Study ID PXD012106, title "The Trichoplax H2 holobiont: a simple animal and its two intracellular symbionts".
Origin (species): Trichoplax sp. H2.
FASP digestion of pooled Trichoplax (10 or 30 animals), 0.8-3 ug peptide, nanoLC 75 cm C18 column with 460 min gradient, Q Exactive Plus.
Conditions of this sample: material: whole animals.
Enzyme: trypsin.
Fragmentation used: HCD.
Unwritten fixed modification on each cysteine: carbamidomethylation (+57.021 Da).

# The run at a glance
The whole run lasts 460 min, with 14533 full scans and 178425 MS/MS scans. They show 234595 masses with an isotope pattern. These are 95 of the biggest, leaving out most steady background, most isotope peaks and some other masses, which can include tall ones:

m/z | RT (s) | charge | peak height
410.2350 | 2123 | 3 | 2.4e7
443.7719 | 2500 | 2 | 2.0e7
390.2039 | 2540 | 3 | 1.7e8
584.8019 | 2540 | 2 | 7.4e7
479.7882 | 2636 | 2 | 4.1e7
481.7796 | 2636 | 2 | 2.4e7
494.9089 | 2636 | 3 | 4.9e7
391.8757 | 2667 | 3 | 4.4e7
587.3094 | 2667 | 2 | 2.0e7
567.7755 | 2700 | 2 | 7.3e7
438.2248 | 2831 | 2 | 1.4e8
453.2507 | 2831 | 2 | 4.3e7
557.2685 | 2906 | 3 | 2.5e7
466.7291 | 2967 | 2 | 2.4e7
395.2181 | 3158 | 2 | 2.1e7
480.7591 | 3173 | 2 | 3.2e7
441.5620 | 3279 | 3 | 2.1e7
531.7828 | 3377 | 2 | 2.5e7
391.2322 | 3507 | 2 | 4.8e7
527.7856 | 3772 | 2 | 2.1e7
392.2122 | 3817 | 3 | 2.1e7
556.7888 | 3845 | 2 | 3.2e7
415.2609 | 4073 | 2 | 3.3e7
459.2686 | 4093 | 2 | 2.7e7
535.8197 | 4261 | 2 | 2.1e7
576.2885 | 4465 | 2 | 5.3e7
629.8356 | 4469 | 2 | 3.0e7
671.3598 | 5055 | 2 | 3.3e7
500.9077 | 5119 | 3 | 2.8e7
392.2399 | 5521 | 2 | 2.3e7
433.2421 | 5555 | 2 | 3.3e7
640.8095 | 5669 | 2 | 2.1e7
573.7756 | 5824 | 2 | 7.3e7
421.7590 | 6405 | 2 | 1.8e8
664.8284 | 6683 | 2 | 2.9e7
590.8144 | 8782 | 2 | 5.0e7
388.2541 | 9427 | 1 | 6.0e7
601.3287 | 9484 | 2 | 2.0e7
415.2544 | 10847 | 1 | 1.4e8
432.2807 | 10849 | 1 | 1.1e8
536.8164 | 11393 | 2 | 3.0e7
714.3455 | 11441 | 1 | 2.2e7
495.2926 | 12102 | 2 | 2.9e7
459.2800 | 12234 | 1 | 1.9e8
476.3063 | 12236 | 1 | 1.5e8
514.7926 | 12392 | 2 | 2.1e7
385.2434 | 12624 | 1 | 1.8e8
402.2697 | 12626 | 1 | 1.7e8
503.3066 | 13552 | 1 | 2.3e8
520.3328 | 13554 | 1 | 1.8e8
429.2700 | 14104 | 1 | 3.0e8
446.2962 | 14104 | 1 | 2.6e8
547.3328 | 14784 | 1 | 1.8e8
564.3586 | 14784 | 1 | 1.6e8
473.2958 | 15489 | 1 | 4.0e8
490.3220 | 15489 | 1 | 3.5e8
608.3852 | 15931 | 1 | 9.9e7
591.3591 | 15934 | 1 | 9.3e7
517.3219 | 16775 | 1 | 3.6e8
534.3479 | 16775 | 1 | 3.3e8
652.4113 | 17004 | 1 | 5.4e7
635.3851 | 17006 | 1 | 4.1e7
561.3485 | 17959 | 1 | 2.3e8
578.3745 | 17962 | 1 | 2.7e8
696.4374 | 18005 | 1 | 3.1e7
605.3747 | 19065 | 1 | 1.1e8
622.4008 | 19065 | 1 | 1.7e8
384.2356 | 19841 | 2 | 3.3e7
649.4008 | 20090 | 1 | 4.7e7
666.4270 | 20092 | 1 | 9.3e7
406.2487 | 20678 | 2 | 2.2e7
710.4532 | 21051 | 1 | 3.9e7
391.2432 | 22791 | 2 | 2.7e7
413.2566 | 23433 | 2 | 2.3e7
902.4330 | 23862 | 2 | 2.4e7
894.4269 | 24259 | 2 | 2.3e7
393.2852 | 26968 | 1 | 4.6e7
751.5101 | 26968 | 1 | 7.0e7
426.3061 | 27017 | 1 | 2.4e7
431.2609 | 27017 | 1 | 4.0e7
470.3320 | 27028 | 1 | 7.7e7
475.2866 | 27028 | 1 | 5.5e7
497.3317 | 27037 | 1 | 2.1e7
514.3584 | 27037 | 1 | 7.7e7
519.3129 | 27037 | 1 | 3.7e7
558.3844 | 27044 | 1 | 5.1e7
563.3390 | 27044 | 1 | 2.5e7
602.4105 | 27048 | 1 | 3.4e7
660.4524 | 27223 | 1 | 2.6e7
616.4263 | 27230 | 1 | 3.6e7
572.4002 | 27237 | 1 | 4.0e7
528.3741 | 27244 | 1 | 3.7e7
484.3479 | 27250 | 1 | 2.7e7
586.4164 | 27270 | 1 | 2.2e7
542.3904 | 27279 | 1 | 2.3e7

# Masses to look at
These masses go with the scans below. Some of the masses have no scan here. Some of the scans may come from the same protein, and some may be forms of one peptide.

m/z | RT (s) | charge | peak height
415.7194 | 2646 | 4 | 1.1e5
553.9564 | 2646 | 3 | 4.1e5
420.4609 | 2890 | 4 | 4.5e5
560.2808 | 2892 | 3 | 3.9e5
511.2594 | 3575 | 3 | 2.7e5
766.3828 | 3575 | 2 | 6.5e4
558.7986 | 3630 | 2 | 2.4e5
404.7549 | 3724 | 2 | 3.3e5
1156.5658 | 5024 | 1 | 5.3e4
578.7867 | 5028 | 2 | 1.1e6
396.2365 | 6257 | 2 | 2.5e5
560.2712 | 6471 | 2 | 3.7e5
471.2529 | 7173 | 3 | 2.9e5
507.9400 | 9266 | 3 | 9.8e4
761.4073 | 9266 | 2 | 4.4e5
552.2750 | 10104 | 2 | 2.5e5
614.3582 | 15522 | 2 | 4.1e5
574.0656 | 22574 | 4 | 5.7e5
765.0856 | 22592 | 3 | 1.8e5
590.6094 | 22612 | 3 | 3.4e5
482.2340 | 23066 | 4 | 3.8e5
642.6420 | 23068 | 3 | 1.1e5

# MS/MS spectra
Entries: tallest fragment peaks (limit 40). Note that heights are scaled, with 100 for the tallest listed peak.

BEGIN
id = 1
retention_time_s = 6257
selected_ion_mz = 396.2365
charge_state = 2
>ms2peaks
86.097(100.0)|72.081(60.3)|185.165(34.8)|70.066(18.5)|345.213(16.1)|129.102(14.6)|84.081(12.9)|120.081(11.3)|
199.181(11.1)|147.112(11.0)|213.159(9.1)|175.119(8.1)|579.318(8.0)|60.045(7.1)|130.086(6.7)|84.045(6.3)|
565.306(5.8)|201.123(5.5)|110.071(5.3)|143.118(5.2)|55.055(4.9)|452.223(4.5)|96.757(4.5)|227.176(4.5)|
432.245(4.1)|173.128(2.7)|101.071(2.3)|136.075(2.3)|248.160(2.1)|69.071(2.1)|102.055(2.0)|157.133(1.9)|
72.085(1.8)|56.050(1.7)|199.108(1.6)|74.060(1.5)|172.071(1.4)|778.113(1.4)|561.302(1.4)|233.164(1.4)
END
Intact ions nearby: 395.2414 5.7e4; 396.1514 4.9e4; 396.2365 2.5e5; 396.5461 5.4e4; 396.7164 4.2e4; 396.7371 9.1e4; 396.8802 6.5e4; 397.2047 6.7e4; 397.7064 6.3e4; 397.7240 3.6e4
Suggested sequence: VLFSPTK - 99%
Assignments: 60.045 is imm S, 70.066 is imm P, 72.081 is imm V, 74.060 is imm T, 84.081 is imm K-17, 86.097 is imm L/I, 120.081 is imm F, 129.102 is y1-18, 130.086 is y1-17, 147.112 is y1, 185.165 is a2, 199.108 is int(PT), 213.159 is b2, 248.160 is y2, 345.213 is y3, 432.245 is y4, 561.302 is y5-18, 579.318 is y5

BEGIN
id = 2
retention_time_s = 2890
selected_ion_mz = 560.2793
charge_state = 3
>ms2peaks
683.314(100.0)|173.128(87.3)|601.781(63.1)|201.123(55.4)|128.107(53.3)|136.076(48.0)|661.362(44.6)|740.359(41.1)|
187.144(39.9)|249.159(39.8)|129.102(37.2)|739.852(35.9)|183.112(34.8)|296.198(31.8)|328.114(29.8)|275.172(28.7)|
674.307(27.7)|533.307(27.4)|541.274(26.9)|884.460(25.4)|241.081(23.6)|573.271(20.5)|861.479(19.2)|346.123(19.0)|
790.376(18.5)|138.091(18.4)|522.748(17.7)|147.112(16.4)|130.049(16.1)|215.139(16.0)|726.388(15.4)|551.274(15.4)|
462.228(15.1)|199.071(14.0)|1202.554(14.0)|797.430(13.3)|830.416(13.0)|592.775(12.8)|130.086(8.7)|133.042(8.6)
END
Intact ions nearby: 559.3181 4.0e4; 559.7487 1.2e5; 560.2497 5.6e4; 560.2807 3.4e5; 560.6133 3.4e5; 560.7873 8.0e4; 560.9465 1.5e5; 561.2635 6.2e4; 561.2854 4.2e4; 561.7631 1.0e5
Suggested sequence: VTLYGTCSAGKHEGAK - 99%
Assignments: 129.102 is y1-18, 130.086 is y1-17, 133.042 is imm C(cam), 136.076 is imm Y, 138.091 is y3(2+), 147.112 is y1, 173.128 is a2, 183.112 is b2-18, 187.144 is int(TL-28), 201.123 is b2, 215.139 is int(TL), 275.172 is y3, 296.198 is b3-18, 522.748 is y10(2+), 541.274 is y5, 573.271 is y11(2+), 592.775 is y12-18(2+), 601.781 is y12(2+), 674.307 is y13-18(2+), 683.314 is y13(2+), 726.388 is y7, 739.852 is y14(2+), 740.359 is y14(2+) iso1, 790.376 is y15(2+), 797.430 is y8, 884.460 is y9, 1202.554 is y12

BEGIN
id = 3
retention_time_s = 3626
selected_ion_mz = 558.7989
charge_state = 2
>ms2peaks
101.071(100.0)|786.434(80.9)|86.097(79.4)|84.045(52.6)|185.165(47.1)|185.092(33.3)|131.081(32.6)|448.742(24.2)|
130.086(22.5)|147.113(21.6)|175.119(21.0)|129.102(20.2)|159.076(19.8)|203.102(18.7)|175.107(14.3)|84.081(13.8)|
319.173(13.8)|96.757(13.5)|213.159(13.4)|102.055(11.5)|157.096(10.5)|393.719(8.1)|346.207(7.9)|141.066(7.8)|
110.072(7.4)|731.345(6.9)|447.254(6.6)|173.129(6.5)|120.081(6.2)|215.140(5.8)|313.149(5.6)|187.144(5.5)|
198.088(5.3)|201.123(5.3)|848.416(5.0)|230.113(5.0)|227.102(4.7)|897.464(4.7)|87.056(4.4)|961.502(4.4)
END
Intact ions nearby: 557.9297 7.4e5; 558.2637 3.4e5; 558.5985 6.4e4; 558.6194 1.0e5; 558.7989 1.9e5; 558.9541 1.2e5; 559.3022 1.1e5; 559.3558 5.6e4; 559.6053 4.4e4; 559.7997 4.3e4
Suggested sequence: TTQPELTGAAK - 99%
Assignments: 84.045 is imm E-18, 84.081 is imm K-17, 86.097 is imm L/I, 101.071 is imm Q, 102.055 is imm E, 129.102 is y1-18, 130.086 is y1-17, 131.081 is int(TG-28), 141.066 is int(TG-18), 147.113 is y1, 159.076 is int(TG), 175.107 is a2, 185.092 is b2-18, 187.144 is int(LT-28), 201.123 is y2-17, 203.102 is b2, 215.140 is int(LT), 227.102 is int(PE), 230.113 is int(TQ), 313.149 is b3-18, 346.207 is y4, 393.719 is y8(2+), 447.254 is y5, 448.742 is y9-18(2+), 786.434 is y8, 897.464 is y9-17

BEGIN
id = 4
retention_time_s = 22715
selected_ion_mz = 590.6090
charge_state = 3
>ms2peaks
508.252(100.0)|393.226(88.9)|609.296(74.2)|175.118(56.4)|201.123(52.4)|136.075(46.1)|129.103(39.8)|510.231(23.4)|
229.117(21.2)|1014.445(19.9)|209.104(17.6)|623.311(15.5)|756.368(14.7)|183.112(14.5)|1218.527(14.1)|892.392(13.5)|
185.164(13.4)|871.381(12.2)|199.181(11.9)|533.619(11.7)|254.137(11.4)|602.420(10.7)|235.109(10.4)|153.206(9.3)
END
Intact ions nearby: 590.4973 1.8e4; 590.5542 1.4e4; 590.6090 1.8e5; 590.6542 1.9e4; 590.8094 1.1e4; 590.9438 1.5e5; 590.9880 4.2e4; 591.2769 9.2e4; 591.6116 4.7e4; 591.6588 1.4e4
Suggested sequence: IDSVHAFEDFTDAFR - 99%
Assignments: 175.118 is y1, 201.123 is a2, 209.104 is int(HA), 229.117 is b2, 393.226 is y3, 508.252 is y4, 609.296 is y5, 623.311 is b6, 756.368 is y6, 871.381 is y7, 1014.445 is b9, 1218.527 is y10

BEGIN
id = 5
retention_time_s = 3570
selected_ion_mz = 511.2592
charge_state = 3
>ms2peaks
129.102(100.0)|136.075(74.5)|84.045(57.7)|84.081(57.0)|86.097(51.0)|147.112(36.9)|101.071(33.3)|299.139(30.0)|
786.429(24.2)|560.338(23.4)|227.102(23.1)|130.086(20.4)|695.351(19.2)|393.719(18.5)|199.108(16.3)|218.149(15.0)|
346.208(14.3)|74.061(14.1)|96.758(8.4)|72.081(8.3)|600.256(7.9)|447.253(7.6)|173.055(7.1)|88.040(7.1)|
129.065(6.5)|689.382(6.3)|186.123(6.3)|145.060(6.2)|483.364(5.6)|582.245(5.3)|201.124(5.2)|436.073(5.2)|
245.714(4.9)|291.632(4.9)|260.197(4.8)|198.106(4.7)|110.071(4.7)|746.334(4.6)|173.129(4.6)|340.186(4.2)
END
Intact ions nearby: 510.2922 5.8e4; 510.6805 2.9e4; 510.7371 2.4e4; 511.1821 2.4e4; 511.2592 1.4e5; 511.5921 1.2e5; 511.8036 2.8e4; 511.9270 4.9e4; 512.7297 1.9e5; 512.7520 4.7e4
Relative to scan 3, this peptide measures about 415.17 Da heavier. Recurring here: that scan's y1, y4, y5, y8 and y8(2+).
Suggested sequence: DGDKTTQPELTGAAK - 99%
Assignments: 74.061 is y1(2+), 84.045 is imm E-18, 84.081 is imm K-17, 86.097 is imm L/I, 88.040 is a1, 101.071 is imm Q, 129.102 is y1-18, 130.086 is y1-17, 145.060 is a2, 147.112 is y1, 173.055 is b2, 201.124 is y2-17, 218.149 is y2, 340.186 is int(PEL), 346.208 is y4, 393.719 is y8(2+), 447.253 is y5, 560.338 is y6, 600.256 is b6-18, 689.382 is y7, 746.334 is b7, 786.429 is y8

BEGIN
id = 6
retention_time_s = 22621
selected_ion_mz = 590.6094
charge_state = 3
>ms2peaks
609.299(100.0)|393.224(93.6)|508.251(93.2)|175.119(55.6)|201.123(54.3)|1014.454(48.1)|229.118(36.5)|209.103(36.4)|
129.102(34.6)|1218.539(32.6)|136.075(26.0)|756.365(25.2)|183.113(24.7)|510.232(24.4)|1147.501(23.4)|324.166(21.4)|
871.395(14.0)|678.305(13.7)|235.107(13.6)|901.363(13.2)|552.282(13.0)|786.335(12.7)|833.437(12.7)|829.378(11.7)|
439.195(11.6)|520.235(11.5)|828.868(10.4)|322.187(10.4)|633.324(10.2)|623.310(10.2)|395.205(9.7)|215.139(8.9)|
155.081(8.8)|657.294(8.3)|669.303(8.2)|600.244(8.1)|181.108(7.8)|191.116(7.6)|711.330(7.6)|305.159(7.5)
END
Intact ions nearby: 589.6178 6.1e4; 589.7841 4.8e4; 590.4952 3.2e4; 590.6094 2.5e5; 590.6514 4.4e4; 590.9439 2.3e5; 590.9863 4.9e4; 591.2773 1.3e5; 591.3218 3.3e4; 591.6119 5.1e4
Same precursor as scan 4, but 2 min earlier. Recurring here: scan 4's b9, y1, y3, y4, y5, y6, y7 and y10.
Suggested sequence: IDSVHAFEDFTDAFR - 99%
Assignments: 175.119 is y1, 181.108 is int(HA-28), 201.123 is a2, 209.103 is int(HA), 229.118 is b2, 305.159 is y2-17, 322.187 is y2, 324.166 is int(SVH), 393.224 is y3, 395.205 is int(SVHA), 439.195 is int(DSVH), 508.251 is y4, 552.282 is b5, 609.299 is y5, 623.310 is b6, 669.303 is y11-18(2+), 678.305 is y11(2+), 756.365 is y6, 828.868 is y14(2+), 829.378 is y14(2+) iso1, 871.395 is y7, 1014.454 is b9, 1147.501 is y9, 1218.539 is y10

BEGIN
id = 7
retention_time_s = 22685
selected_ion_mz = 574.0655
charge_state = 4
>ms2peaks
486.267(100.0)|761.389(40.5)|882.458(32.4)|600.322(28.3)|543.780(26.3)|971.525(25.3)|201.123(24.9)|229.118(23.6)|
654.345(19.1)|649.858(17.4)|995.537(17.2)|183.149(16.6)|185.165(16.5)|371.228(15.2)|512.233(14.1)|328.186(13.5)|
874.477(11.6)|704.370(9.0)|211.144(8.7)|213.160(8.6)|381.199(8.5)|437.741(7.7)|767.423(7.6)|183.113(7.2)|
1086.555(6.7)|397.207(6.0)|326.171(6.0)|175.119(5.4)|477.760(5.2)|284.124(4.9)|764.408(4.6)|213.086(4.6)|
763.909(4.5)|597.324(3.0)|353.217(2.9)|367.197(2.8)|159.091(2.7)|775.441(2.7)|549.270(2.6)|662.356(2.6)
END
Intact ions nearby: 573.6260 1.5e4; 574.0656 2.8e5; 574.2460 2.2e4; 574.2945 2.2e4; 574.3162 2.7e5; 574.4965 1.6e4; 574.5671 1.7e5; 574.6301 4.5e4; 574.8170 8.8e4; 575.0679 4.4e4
Suggested sequence: KLEPEGIDLVLDPLGGTENKR - 99%
Assignments: 175.119 is y1, 183.149 is int(PL-28), 185.165 is int(LV-28), 201.123 is int(ID-28), 211.144 is int(PL), 213.086 is int(DP), 213.160 is int(LV), 229.118 is int(ID), 284.124 is int(PEG), 326.171 is int(LDP), 328.186 is int(DLV), 353.217 is b3-18, 371.228 is b3, 381.199 is y7(2+), 397.207 is int(PEGI), 437.741 is y8(2+), 486.267 is y9(2+), 512.233 is int(PEGID), 543.780 is y10(2+), 597.324 is b5, 600.322 is y11(2+), 649.858 is y12(2+), 654.345 is b6, 704.370 is y6, 761.389 is y7, 763.909 is y14(2+), 764.408 is y14(2+) iso1, 767.423 is b7, 874.477 is y8, 882.458 is b8, 971.525 is y9, 995.537 is b9, 1086.555 is y10

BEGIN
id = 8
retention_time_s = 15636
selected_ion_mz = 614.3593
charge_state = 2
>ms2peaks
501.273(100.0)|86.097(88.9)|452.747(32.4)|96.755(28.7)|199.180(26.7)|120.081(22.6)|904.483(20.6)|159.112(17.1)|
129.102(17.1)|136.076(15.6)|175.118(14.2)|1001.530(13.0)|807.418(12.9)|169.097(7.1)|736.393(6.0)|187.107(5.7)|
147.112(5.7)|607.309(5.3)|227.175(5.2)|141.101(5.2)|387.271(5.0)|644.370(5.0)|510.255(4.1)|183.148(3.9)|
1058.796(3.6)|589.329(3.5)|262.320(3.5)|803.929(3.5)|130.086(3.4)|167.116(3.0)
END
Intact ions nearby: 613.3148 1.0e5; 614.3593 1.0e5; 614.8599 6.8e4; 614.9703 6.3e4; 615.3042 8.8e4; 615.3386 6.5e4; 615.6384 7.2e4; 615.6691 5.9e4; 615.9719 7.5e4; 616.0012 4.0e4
Suggested sequence: ILPPAFSDIVR - 99%
Assignments: 86.097 is imm L/I, 120.081 is imm F, 141.101 is int(PA-28), 169.097 is int(PA), 175.118 is y1, 199.180 is a2, 227.175 is b2, 387.271 is y3, 452.747 is y8(2+), 501.273 is y9(2+), 589.329 is y5, 736.393 is y6, 904.483 is y8, 1001.530 is y9

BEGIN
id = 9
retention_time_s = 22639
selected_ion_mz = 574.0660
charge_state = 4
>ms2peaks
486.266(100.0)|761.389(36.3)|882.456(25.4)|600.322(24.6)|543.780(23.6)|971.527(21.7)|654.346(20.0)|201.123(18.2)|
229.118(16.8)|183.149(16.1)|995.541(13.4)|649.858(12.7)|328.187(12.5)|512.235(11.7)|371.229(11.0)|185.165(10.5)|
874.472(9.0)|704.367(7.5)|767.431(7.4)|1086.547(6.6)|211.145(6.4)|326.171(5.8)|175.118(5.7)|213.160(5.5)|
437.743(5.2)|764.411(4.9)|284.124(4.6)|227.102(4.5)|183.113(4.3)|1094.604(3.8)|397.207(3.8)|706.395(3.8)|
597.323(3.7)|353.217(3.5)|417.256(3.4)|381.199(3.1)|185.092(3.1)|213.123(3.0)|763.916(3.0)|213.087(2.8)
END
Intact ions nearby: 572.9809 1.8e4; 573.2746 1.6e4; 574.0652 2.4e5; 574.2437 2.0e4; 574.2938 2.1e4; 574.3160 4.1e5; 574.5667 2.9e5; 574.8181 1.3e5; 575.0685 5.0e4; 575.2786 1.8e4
The same precursor as scan 7. The peaks in common include that scan's y8(2+), y9, y9(2+), y10, y10(2+), y11(2+), y12(2+) and y14(2+).
Suggested sequence: KLEPEGIDLVLDPLGGTENKR - 99%
Assignments: 175.118 is y1, 183.149 is int(PL-28), 185.092 is int(DP-28), 185.165 is int(LV-28), 201.123 is int(ID-28), 211.145 is int(PL), 213.087 is int(DP), 213.160 is int(LV), 227.102 is int(EP), 229.118 is int(ID), 284.124 is int(PEG), 326.171 is int(LDP), 328.187 is int(DLV), 353.217 is b3-18, 371.229 is b3, 381.199 is y7(2+), 397.207 is int(PEGI), 417.256 is y3, 437.743 is y8(2+), 486.266 is y9(2+), 512.235 is int(PEGID), 543.780 is y10(2+), 597.323 is b5, 600.322 is y11(2+), 649.858 is y12(2+), 654.346 is b6, 704.367 is y6, 706.395 is y13(2+), 761.389 is y7, 763.916 is y14(2+), 764.411 is y14(2+) iso1, 767.431 is b7, 874.472 is y8, 882.456 is b8, 971.527 is y9, 995.541 is b9, 1086.547 is y10, 1094.604 is b10

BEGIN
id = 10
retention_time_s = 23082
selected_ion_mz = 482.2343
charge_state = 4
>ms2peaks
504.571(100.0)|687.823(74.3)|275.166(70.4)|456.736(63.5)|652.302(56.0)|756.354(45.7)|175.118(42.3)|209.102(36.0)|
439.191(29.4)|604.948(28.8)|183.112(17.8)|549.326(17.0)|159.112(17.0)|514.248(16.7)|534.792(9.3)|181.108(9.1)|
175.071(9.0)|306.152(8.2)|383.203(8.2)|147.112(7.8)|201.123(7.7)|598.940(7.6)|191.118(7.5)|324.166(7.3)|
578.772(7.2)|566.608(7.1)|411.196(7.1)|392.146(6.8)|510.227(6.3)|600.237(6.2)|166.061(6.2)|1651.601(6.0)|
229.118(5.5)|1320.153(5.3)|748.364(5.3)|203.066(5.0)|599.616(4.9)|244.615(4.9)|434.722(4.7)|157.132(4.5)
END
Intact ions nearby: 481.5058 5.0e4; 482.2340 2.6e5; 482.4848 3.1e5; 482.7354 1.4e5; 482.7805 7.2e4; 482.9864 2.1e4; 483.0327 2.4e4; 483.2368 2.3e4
Relative to scan 6, this peptide measures about 156.10 Da heavier. Shared peaks include that scan's b2 and y1. Shifted by that mass, divided by the ion's charge: that scan's y3 to 549.326 (y4 here), y11(2+) to 756.354 (y12(2+) here).
Suggested sequence: IDSVHAFEDFTDAFRR - 99%
Assignments: 175.071 is int(DS-28), 175.118 is y1, 181.108 is int(HA-28), 201.123 is a2, 203.066 is int(DS), 209.102 is int(HA), 229.118 is b2, 275.166 is y4(2+), 324.166 is y5-17(2+), 383.203 is y6(2+), 392.146 is int(FED), 439.191 is int(DSVH), 456.736 is y7(2+), 504.571 is y12(3+), 514.248 is y8(2+), 549.326 is y4, 566.608 is y14(3+), 578.772 is y9(2+), 604.948 is y15(3+), 652.302 is y10(2+), 687.823 is y11(2+), 756.354 is y12(2+)

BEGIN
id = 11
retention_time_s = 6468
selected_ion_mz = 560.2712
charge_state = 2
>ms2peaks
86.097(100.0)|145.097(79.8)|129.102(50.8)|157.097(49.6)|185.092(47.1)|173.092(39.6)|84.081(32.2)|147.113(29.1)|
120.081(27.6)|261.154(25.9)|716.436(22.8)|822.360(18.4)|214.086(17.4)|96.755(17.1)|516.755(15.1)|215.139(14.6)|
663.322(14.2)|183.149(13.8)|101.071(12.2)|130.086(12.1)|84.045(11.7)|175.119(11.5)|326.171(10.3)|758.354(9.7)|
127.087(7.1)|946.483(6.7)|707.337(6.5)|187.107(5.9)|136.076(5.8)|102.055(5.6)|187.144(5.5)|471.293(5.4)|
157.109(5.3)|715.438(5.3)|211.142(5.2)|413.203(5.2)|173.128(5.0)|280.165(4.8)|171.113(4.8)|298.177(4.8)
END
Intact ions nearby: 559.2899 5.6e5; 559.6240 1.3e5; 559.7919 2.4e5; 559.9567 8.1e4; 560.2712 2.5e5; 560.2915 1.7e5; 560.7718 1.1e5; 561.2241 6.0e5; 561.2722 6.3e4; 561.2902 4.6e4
Suggested sequence: SPLDLM(ox)ADNK - 99%
Assignments: 84.081 is imm K-17, 86.097 is imm L/I, 129.102 is y1-18, 130.086 is y1-17, 147.113 is y1, 157.097 is a2, 183.149 is int(PL-28), 185.092 is b2, 211.142 is int(PL), 261.154 is y2, 280.165 is b3-18, 298.177 is b3, 326.171 is int(PLD), 413.203 is b4, 516.755 is y9(2+), 707.337 is y6, 822.360 is y7

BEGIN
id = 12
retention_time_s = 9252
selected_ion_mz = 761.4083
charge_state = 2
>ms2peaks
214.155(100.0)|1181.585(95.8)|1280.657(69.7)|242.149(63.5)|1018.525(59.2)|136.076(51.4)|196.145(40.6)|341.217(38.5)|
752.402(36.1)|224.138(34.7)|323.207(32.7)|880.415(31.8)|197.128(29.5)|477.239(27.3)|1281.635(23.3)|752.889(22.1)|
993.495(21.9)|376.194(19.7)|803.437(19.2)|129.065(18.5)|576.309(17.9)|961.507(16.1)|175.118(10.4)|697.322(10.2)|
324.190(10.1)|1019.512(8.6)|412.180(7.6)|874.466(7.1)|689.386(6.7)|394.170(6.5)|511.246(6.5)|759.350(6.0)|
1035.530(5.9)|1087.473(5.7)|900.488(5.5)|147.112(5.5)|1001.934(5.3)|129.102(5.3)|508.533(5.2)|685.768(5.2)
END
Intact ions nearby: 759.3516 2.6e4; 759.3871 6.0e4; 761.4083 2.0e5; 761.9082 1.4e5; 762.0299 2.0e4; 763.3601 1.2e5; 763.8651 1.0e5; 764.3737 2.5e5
Suggested sequence: QIVYGSANIVTGGSR - 99%
Assignments: 136.076 is imm Y, 175.118 is y1, 214.155 is a2, 224.138 is b2-18, 242.149 is b2, 323.207 is b3-18, 324.190 is b3-17, 341.217 is b3, 376.194 is y4, 477.239 is y5, 576.309 is y6, 689.386 is y7, 752.402 is parent-18(2+), 752.889 is parent-17(2+), 803.437 is y8, 874.466 is y9, 961.507 is y10, 1018.525 is y11, 1181.585 is y12, 1280.657 is y13

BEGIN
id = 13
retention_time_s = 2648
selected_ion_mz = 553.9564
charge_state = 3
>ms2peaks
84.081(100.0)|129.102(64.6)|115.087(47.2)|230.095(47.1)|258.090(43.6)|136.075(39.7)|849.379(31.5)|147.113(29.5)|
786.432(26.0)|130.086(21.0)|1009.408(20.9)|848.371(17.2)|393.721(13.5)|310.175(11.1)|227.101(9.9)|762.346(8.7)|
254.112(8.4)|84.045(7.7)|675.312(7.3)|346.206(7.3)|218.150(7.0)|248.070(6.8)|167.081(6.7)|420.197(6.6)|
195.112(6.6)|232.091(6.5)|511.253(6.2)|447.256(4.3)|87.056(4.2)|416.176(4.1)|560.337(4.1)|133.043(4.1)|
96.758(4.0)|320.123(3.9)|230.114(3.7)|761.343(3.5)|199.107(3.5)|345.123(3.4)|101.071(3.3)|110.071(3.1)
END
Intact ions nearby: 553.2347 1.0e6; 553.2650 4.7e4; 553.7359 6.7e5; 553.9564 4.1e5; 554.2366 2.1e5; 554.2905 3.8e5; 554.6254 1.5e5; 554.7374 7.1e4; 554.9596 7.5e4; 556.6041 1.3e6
Against scan 5, the neutral mass is about 128.09 Da heavier. The peaks in common include that scan's y1, y2, y4, y5, y6, y8 and y8(2+).
Suggested sequence: KDGDKTTQPELTGAAK - 90%
Assignments: 84.045 is imm E-18, 84.081 is imm K-17, 101.071 is imm Q, 129.102 is y1-18, 130.086 is y1-17, 147.113 is y1, 218.150 is y2, 227.101 is b2-17, 346.206 is y4, 393.721 is y8(2+), 416.176 is b4, 447.256 is y5, 511.253 is y15(3+), 560.337 is y6, 786.432 is y8

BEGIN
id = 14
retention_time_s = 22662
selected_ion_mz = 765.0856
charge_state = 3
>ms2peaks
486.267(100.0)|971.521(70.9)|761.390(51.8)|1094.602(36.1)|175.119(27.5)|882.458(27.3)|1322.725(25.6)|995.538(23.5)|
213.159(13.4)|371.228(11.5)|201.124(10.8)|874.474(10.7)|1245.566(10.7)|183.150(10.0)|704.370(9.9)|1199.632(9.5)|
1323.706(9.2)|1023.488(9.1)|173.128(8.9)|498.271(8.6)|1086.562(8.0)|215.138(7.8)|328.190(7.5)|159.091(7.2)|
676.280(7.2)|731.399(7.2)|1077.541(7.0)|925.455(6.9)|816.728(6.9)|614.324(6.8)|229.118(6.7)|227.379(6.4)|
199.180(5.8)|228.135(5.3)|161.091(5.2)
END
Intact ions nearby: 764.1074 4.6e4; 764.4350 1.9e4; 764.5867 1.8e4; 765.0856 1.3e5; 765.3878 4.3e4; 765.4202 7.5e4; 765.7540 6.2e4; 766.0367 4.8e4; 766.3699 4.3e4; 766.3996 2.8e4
Same neutral mass as scan 9, in a different charge state and at about the same time. Shared peaks include scan 9's b10, y1, y6, y7, y8, y9, y9(2+) and y10.
Suggested sequence: KLEPEGIDLVLDPLGGTENKR - 99%
Assignments: 175.119 is y1, 201.124 is int(ID-28), 213.159 is int(LV), 228.135 is int(LGG), 229.118 is int(ID), 371.228 is b3, 486.267 is y9(2+), 498.271 is b9(2+), 704.370 is y6, 761.390 is y7, 874.474 is y8, 882.458 is b8, 971.521 is y9, 995.538 is b9, 1086.562 is y10, 1094.602 is b10, 1199.632 is y11, 1322.725 is b12

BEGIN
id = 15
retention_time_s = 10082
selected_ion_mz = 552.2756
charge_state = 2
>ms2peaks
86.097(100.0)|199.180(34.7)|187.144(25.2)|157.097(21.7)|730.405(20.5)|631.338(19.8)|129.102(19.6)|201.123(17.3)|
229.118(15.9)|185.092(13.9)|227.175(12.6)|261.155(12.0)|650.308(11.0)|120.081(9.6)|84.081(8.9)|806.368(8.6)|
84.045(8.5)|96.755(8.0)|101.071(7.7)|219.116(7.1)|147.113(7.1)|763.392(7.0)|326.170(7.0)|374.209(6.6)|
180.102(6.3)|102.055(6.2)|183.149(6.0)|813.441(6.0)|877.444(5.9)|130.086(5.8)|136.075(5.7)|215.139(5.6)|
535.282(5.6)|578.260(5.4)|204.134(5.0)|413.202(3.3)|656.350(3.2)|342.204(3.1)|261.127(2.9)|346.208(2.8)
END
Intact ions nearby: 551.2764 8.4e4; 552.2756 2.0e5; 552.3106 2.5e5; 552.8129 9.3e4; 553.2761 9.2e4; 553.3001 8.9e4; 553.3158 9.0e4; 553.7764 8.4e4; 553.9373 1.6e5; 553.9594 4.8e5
Compared with scan 11, this peptide measures about 15.99 Da lighter. Shared peaks include that scan's b2, b4, y1 and y2. Moved by the same mass: that scan's y7 to 806.368.
Suggested sequence: SPLDLMADNK - 99%
Assignments: 84.081 is imm K-17, 86.097 is imm L/I, 129.102 is y1-18, 130.086 is y1-17, 147.113 is y1, 157.097 is a2, 185.092 is b2, 261.155 is y2, 326.170 is int(PLD), 342.204 is int(LDL), 413.202 is b4, 578.260 is y5, 806.368 is y7

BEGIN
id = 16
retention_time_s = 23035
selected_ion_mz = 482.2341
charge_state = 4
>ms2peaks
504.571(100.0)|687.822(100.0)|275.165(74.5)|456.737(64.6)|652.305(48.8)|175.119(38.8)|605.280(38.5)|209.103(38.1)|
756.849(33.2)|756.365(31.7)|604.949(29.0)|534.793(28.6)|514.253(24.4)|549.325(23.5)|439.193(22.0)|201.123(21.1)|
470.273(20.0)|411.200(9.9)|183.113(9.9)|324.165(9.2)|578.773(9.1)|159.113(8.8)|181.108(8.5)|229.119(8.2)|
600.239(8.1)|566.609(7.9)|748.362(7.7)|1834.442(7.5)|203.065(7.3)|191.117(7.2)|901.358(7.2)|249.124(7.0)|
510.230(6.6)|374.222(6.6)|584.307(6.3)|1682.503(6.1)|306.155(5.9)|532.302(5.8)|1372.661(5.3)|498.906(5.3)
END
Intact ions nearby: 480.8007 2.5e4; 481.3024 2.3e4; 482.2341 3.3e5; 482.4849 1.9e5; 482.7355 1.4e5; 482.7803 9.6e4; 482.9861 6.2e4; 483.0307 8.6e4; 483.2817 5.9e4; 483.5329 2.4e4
Same precursor as scan 10. Shared peaks include that scan's y8(2+), y9(2+), y10(2+), y11(2+), y12(2+), y12(3+), y14(3+) and y15(3+).
Suggested sequence: IDSVHAFEDFTDAFRR - 99%
Assignments: 175.119 is y1, 181.108 is int(HA-28), 201.123 is a2, 203.065 is int(DS), 209.103 is int(HA), 229.119 is b2, 249.124 is int(FT), 275.165 is y4(2+), 324.165 is y5-17(2+), 439.193 is int(DSVH), 456.737 is y7(2+), 504.571 is y12(3+), 514.253 is y8(2+), 532.302 is y4-17, 549.325 is y4, 566.609 is y14(3+), 578.773 is y9(2+), 604.949 is y15(3+), 605.280 is y15(3+) iso1, 652.305 is y10(2+), 687.822 is y11(2+), 748.362 is y6-17, 756.365 is y12(2+)

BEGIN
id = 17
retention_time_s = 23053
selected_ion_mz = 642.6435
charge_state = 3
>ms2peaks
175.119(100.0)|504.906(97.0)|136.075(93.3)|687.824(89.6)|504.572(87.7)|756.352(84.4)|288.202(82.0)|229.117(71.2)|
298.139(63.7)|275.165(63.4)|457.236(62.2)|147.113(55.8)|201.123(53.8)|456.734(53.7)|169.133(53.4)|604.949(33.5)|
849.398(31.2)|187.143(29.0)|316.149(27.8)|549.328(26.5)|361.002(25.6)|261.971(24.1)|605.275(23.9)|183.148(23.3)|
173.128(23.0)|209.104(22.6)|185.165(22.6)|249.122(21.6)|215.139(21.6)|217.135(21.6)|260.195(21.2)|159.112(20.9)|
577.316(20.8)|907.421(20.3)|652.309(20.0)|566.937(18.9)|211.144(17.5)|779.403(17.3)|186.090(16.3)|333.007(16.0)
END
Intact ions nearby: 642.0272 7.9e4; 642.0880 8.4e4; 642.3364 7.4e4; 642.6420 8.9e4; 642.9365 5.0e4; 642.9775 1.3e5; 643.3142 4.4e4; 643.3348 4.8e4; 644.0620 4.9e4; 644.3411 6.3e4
The same neutral mass as scan 10, at another charge and at about the same time. The peaks in common include that scan's y1, y4, y4(2+), y7(2+), y10(2+), y11(2+), y12(2+) and y15(3+).
Suggested sequence: IDSVHAFEDFTDAFRR - 99%
Assignments: 175.119 is y1, 201.123 is a2, 209.104 is int(HA), 229.117 is b2, 249.122 is int(FT), 275.165 is y4(2+), 298.139 is b3-18, 316.149 is b3, 456.734 is y7(2+), 457.236 is y7(2+) iso1, 549.328 is y4, 604.949 is y15(3+), 652.309 is y10(2+), 687.824 is y11(2+), 756.352 is y12(2+), 849.398 is y14(2+)

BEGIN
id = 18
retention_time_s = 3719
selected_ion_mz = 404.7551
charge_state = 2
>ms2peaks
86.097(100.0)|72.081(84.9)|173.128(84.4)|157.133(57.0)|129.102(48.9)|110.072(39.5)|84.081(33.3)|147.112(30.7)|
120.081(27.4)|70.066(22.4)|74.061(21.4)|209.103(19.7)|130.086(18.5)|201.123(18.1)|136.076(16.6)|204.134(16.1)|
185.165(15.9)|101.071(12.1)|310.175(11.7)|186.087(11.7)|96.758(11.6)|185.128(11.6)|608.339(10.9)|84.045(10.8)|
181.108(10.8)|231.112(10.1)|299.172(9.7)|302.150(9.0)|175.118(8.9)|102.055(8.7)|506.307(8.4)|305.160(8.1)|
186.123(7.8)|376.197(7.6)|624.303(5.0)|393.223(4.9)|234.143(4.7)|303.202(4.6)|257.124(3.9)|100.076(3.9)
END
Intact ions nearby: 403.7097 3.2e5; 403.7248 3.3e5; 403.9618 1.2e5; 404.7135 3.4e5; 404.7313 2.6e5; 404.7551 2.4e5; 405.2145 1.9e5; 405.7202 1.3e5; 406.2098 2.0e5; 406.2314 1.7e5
Suggested sequence: HALAIVGK - 99%
Assignments: 72.081 is imm V, 84.081 is imm K-17, 86.097 is imm L/I, 110.072 is imm H, 129.102 is y1-18, 130.086 is y1-17, 147.112 is y1, 181.108 is a2, 186.123 is y2-18, 204.134 is y2, 209.103 is b2, 303.202 is y3, 393.223 is b4, 506.307 is b5

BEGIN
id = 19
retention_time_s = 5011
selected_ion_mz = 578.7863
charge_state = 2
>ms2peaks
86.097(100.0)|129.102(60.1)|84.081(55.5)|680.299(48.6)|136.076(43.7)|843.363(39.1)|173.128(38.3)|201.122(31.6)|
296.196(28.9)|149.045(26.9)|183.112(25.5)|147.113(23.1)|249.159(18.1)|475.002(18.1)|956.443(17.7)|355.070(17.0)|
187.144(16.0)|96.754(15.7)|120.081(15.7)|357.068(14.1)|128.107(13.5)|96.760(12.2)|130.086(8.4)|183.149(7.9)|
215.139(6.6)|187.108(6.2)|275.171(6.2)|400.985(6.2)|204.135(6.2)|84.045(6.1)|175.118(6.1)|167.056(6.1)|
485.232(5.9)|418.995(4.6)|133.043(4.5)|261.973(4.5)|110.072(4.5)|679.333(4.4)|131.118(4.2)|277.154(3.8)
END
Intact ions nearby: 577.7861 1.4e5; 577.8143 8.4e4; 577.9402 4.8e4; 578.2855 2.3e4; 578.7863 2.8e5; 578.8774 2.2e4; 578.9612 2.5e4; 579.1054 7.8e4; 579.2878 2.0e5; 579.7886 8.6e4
Compared with scan 2, this peptide measures about 522.26 Da lighter. The peaks in common include that scan's b2 and y1. Shifted by that mass: that scan's y7 to 204.135 (y2 here), y8 to 275.171 (y3 here), y12 to 680.299 (y7 here).
Suggested sequence: VTLYGTCSAGK - 99%
Assignments: 84.081 is imm K-17, 86.097 is imm L/I, 129.102 is y1-18, 130.086 is y1-17, 133.043 is imm C(cam), 136.076 is imm Y, 147.113 is y1, 173.128 is a2, 183.112 is b2-18, 187.108 is y2-17, 187.144 is int(TL-28), 201.122 is b2, 204.135 is y2, 215.139 is int(TL), 249.159 is int(LY-28), 275.171 is y3, 277.154 is int(LY), 296.196 is b3-18, 680.299 is y7, 843.363 is y8, 956.443 is y9

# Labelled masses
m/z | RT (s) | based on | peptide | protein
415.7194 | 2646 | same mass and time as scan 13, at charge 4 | KDGDKTTQPELTGAAK | Cytosol aminopeptidase (B3SB51)
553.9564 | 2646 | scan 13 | KDGDKTTQPELTGAAK | Cytosol aminopeptidase (B3SB51)
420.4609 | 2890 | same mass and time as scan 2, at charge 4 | VTLYGTCSAGKHEGAK | Enoyl reductase (ER) domain-containing protein (B3S6Q1)
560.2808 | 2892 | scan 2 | VTLYGTCSAGKHEGAK | Enoyl reductase (ER) domain-containing protein (B3S6Q1)
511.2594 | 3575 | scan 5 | DGDKTTQPELTGAAK | Cytosol aminopeptidase (B3SB51)
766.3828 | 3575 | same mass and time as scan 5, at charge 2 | DGDKTTQPELTGAAK | Cytosol aminopeptidase (B3SB51)
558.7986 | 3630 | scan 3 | TTQPELTGAAK | Cytosol aminopeptidase (B3SB51)
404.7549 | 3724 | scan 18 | HALAIVGK | Cytosol aminopeptidase (B3SB51)
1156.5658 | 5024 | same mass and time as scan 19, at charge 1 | VTLYGTCSAGK | Enoyl reductase (ER) domain-containing protein (B3S6Q1)
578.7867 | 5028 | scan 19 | VTLYGTCSAGK | Enoyl reductase (ER) domain-containing protein (B3S6Q1)
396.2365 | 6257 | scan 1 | VLFSPTK | Enoyl reductase (ER) domain-containing protein (B3S6Q1)
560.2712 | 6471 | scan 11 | SPLDLM(ox)ADNK | Enoyl reductase (ER) domain-containing protein (B3S6Q1)
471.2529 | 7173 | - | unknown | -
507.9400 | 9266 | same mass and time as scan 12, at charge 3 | QIVYGSANIVTGGSR | Enoyl reductase (ER) domain-containing protein (B3S6Q1)
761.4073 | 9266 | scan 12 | QIVYGSANIVTGGSR | Enoyl reductase (ER) domain-containing protein (B3S6Q1)
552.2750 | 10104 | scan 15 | SPLDLMADNK | Enoyl reductase (ER) domain-containing protein (B3S6Q1)
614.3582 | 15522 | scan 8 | ILPPAFSDIVR | Enoyl reductase (ER) domain-containing protein (B3S6Q1)
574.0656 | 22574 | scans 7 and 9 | KLEPEGIDLVLDPLGGTENKR | Enoyl reductase (ER) domain-containing protein (B3S6Q1)
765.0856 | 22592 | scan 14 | KLEPEGIDLVLDPLGGTENKR | Enoyl reductase (ER) domain-containing protein (B3S6Q1)
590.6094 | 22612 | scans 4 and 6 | IDSVHAFEDFTDAFR | Enoyl reductase (ER) domain-containing protein (B3S6Q1)
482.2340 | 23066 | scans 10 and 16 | IDSVHAFEDFTDAFRR | Enoyl reductase (ER) domain-containing protein (B3S6Q1)
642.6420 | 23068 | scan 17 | IDSVHAFEDFTDAFRR | Enoyl reductase (ER) domain-containing protein (B3S6Q1)

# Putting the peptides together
- Scans 1, 2, 4, 6, 7, 8, 9, 10, 11, 12, 14, 15, 16, 17 and 19: 9 peptides of Enoyl reductase (ER) domain-containing protein (TRIADDRAFT_63385, B3S6Q1, Trichoplax adhaerens). These scans cover residues 59-74, 95-115, 126-140, 156-165, 183-193, 204-219 and 229-235 of its 240 residues.
- Scans 3, 5, 13 and 18: 4 peptides of Cytosol aminopeptidase (TRIADDRAFT_32578, B3SB51, Trichoplax adhaerens). These scans cover residues 10-25 and 248-255 of its 493 residues.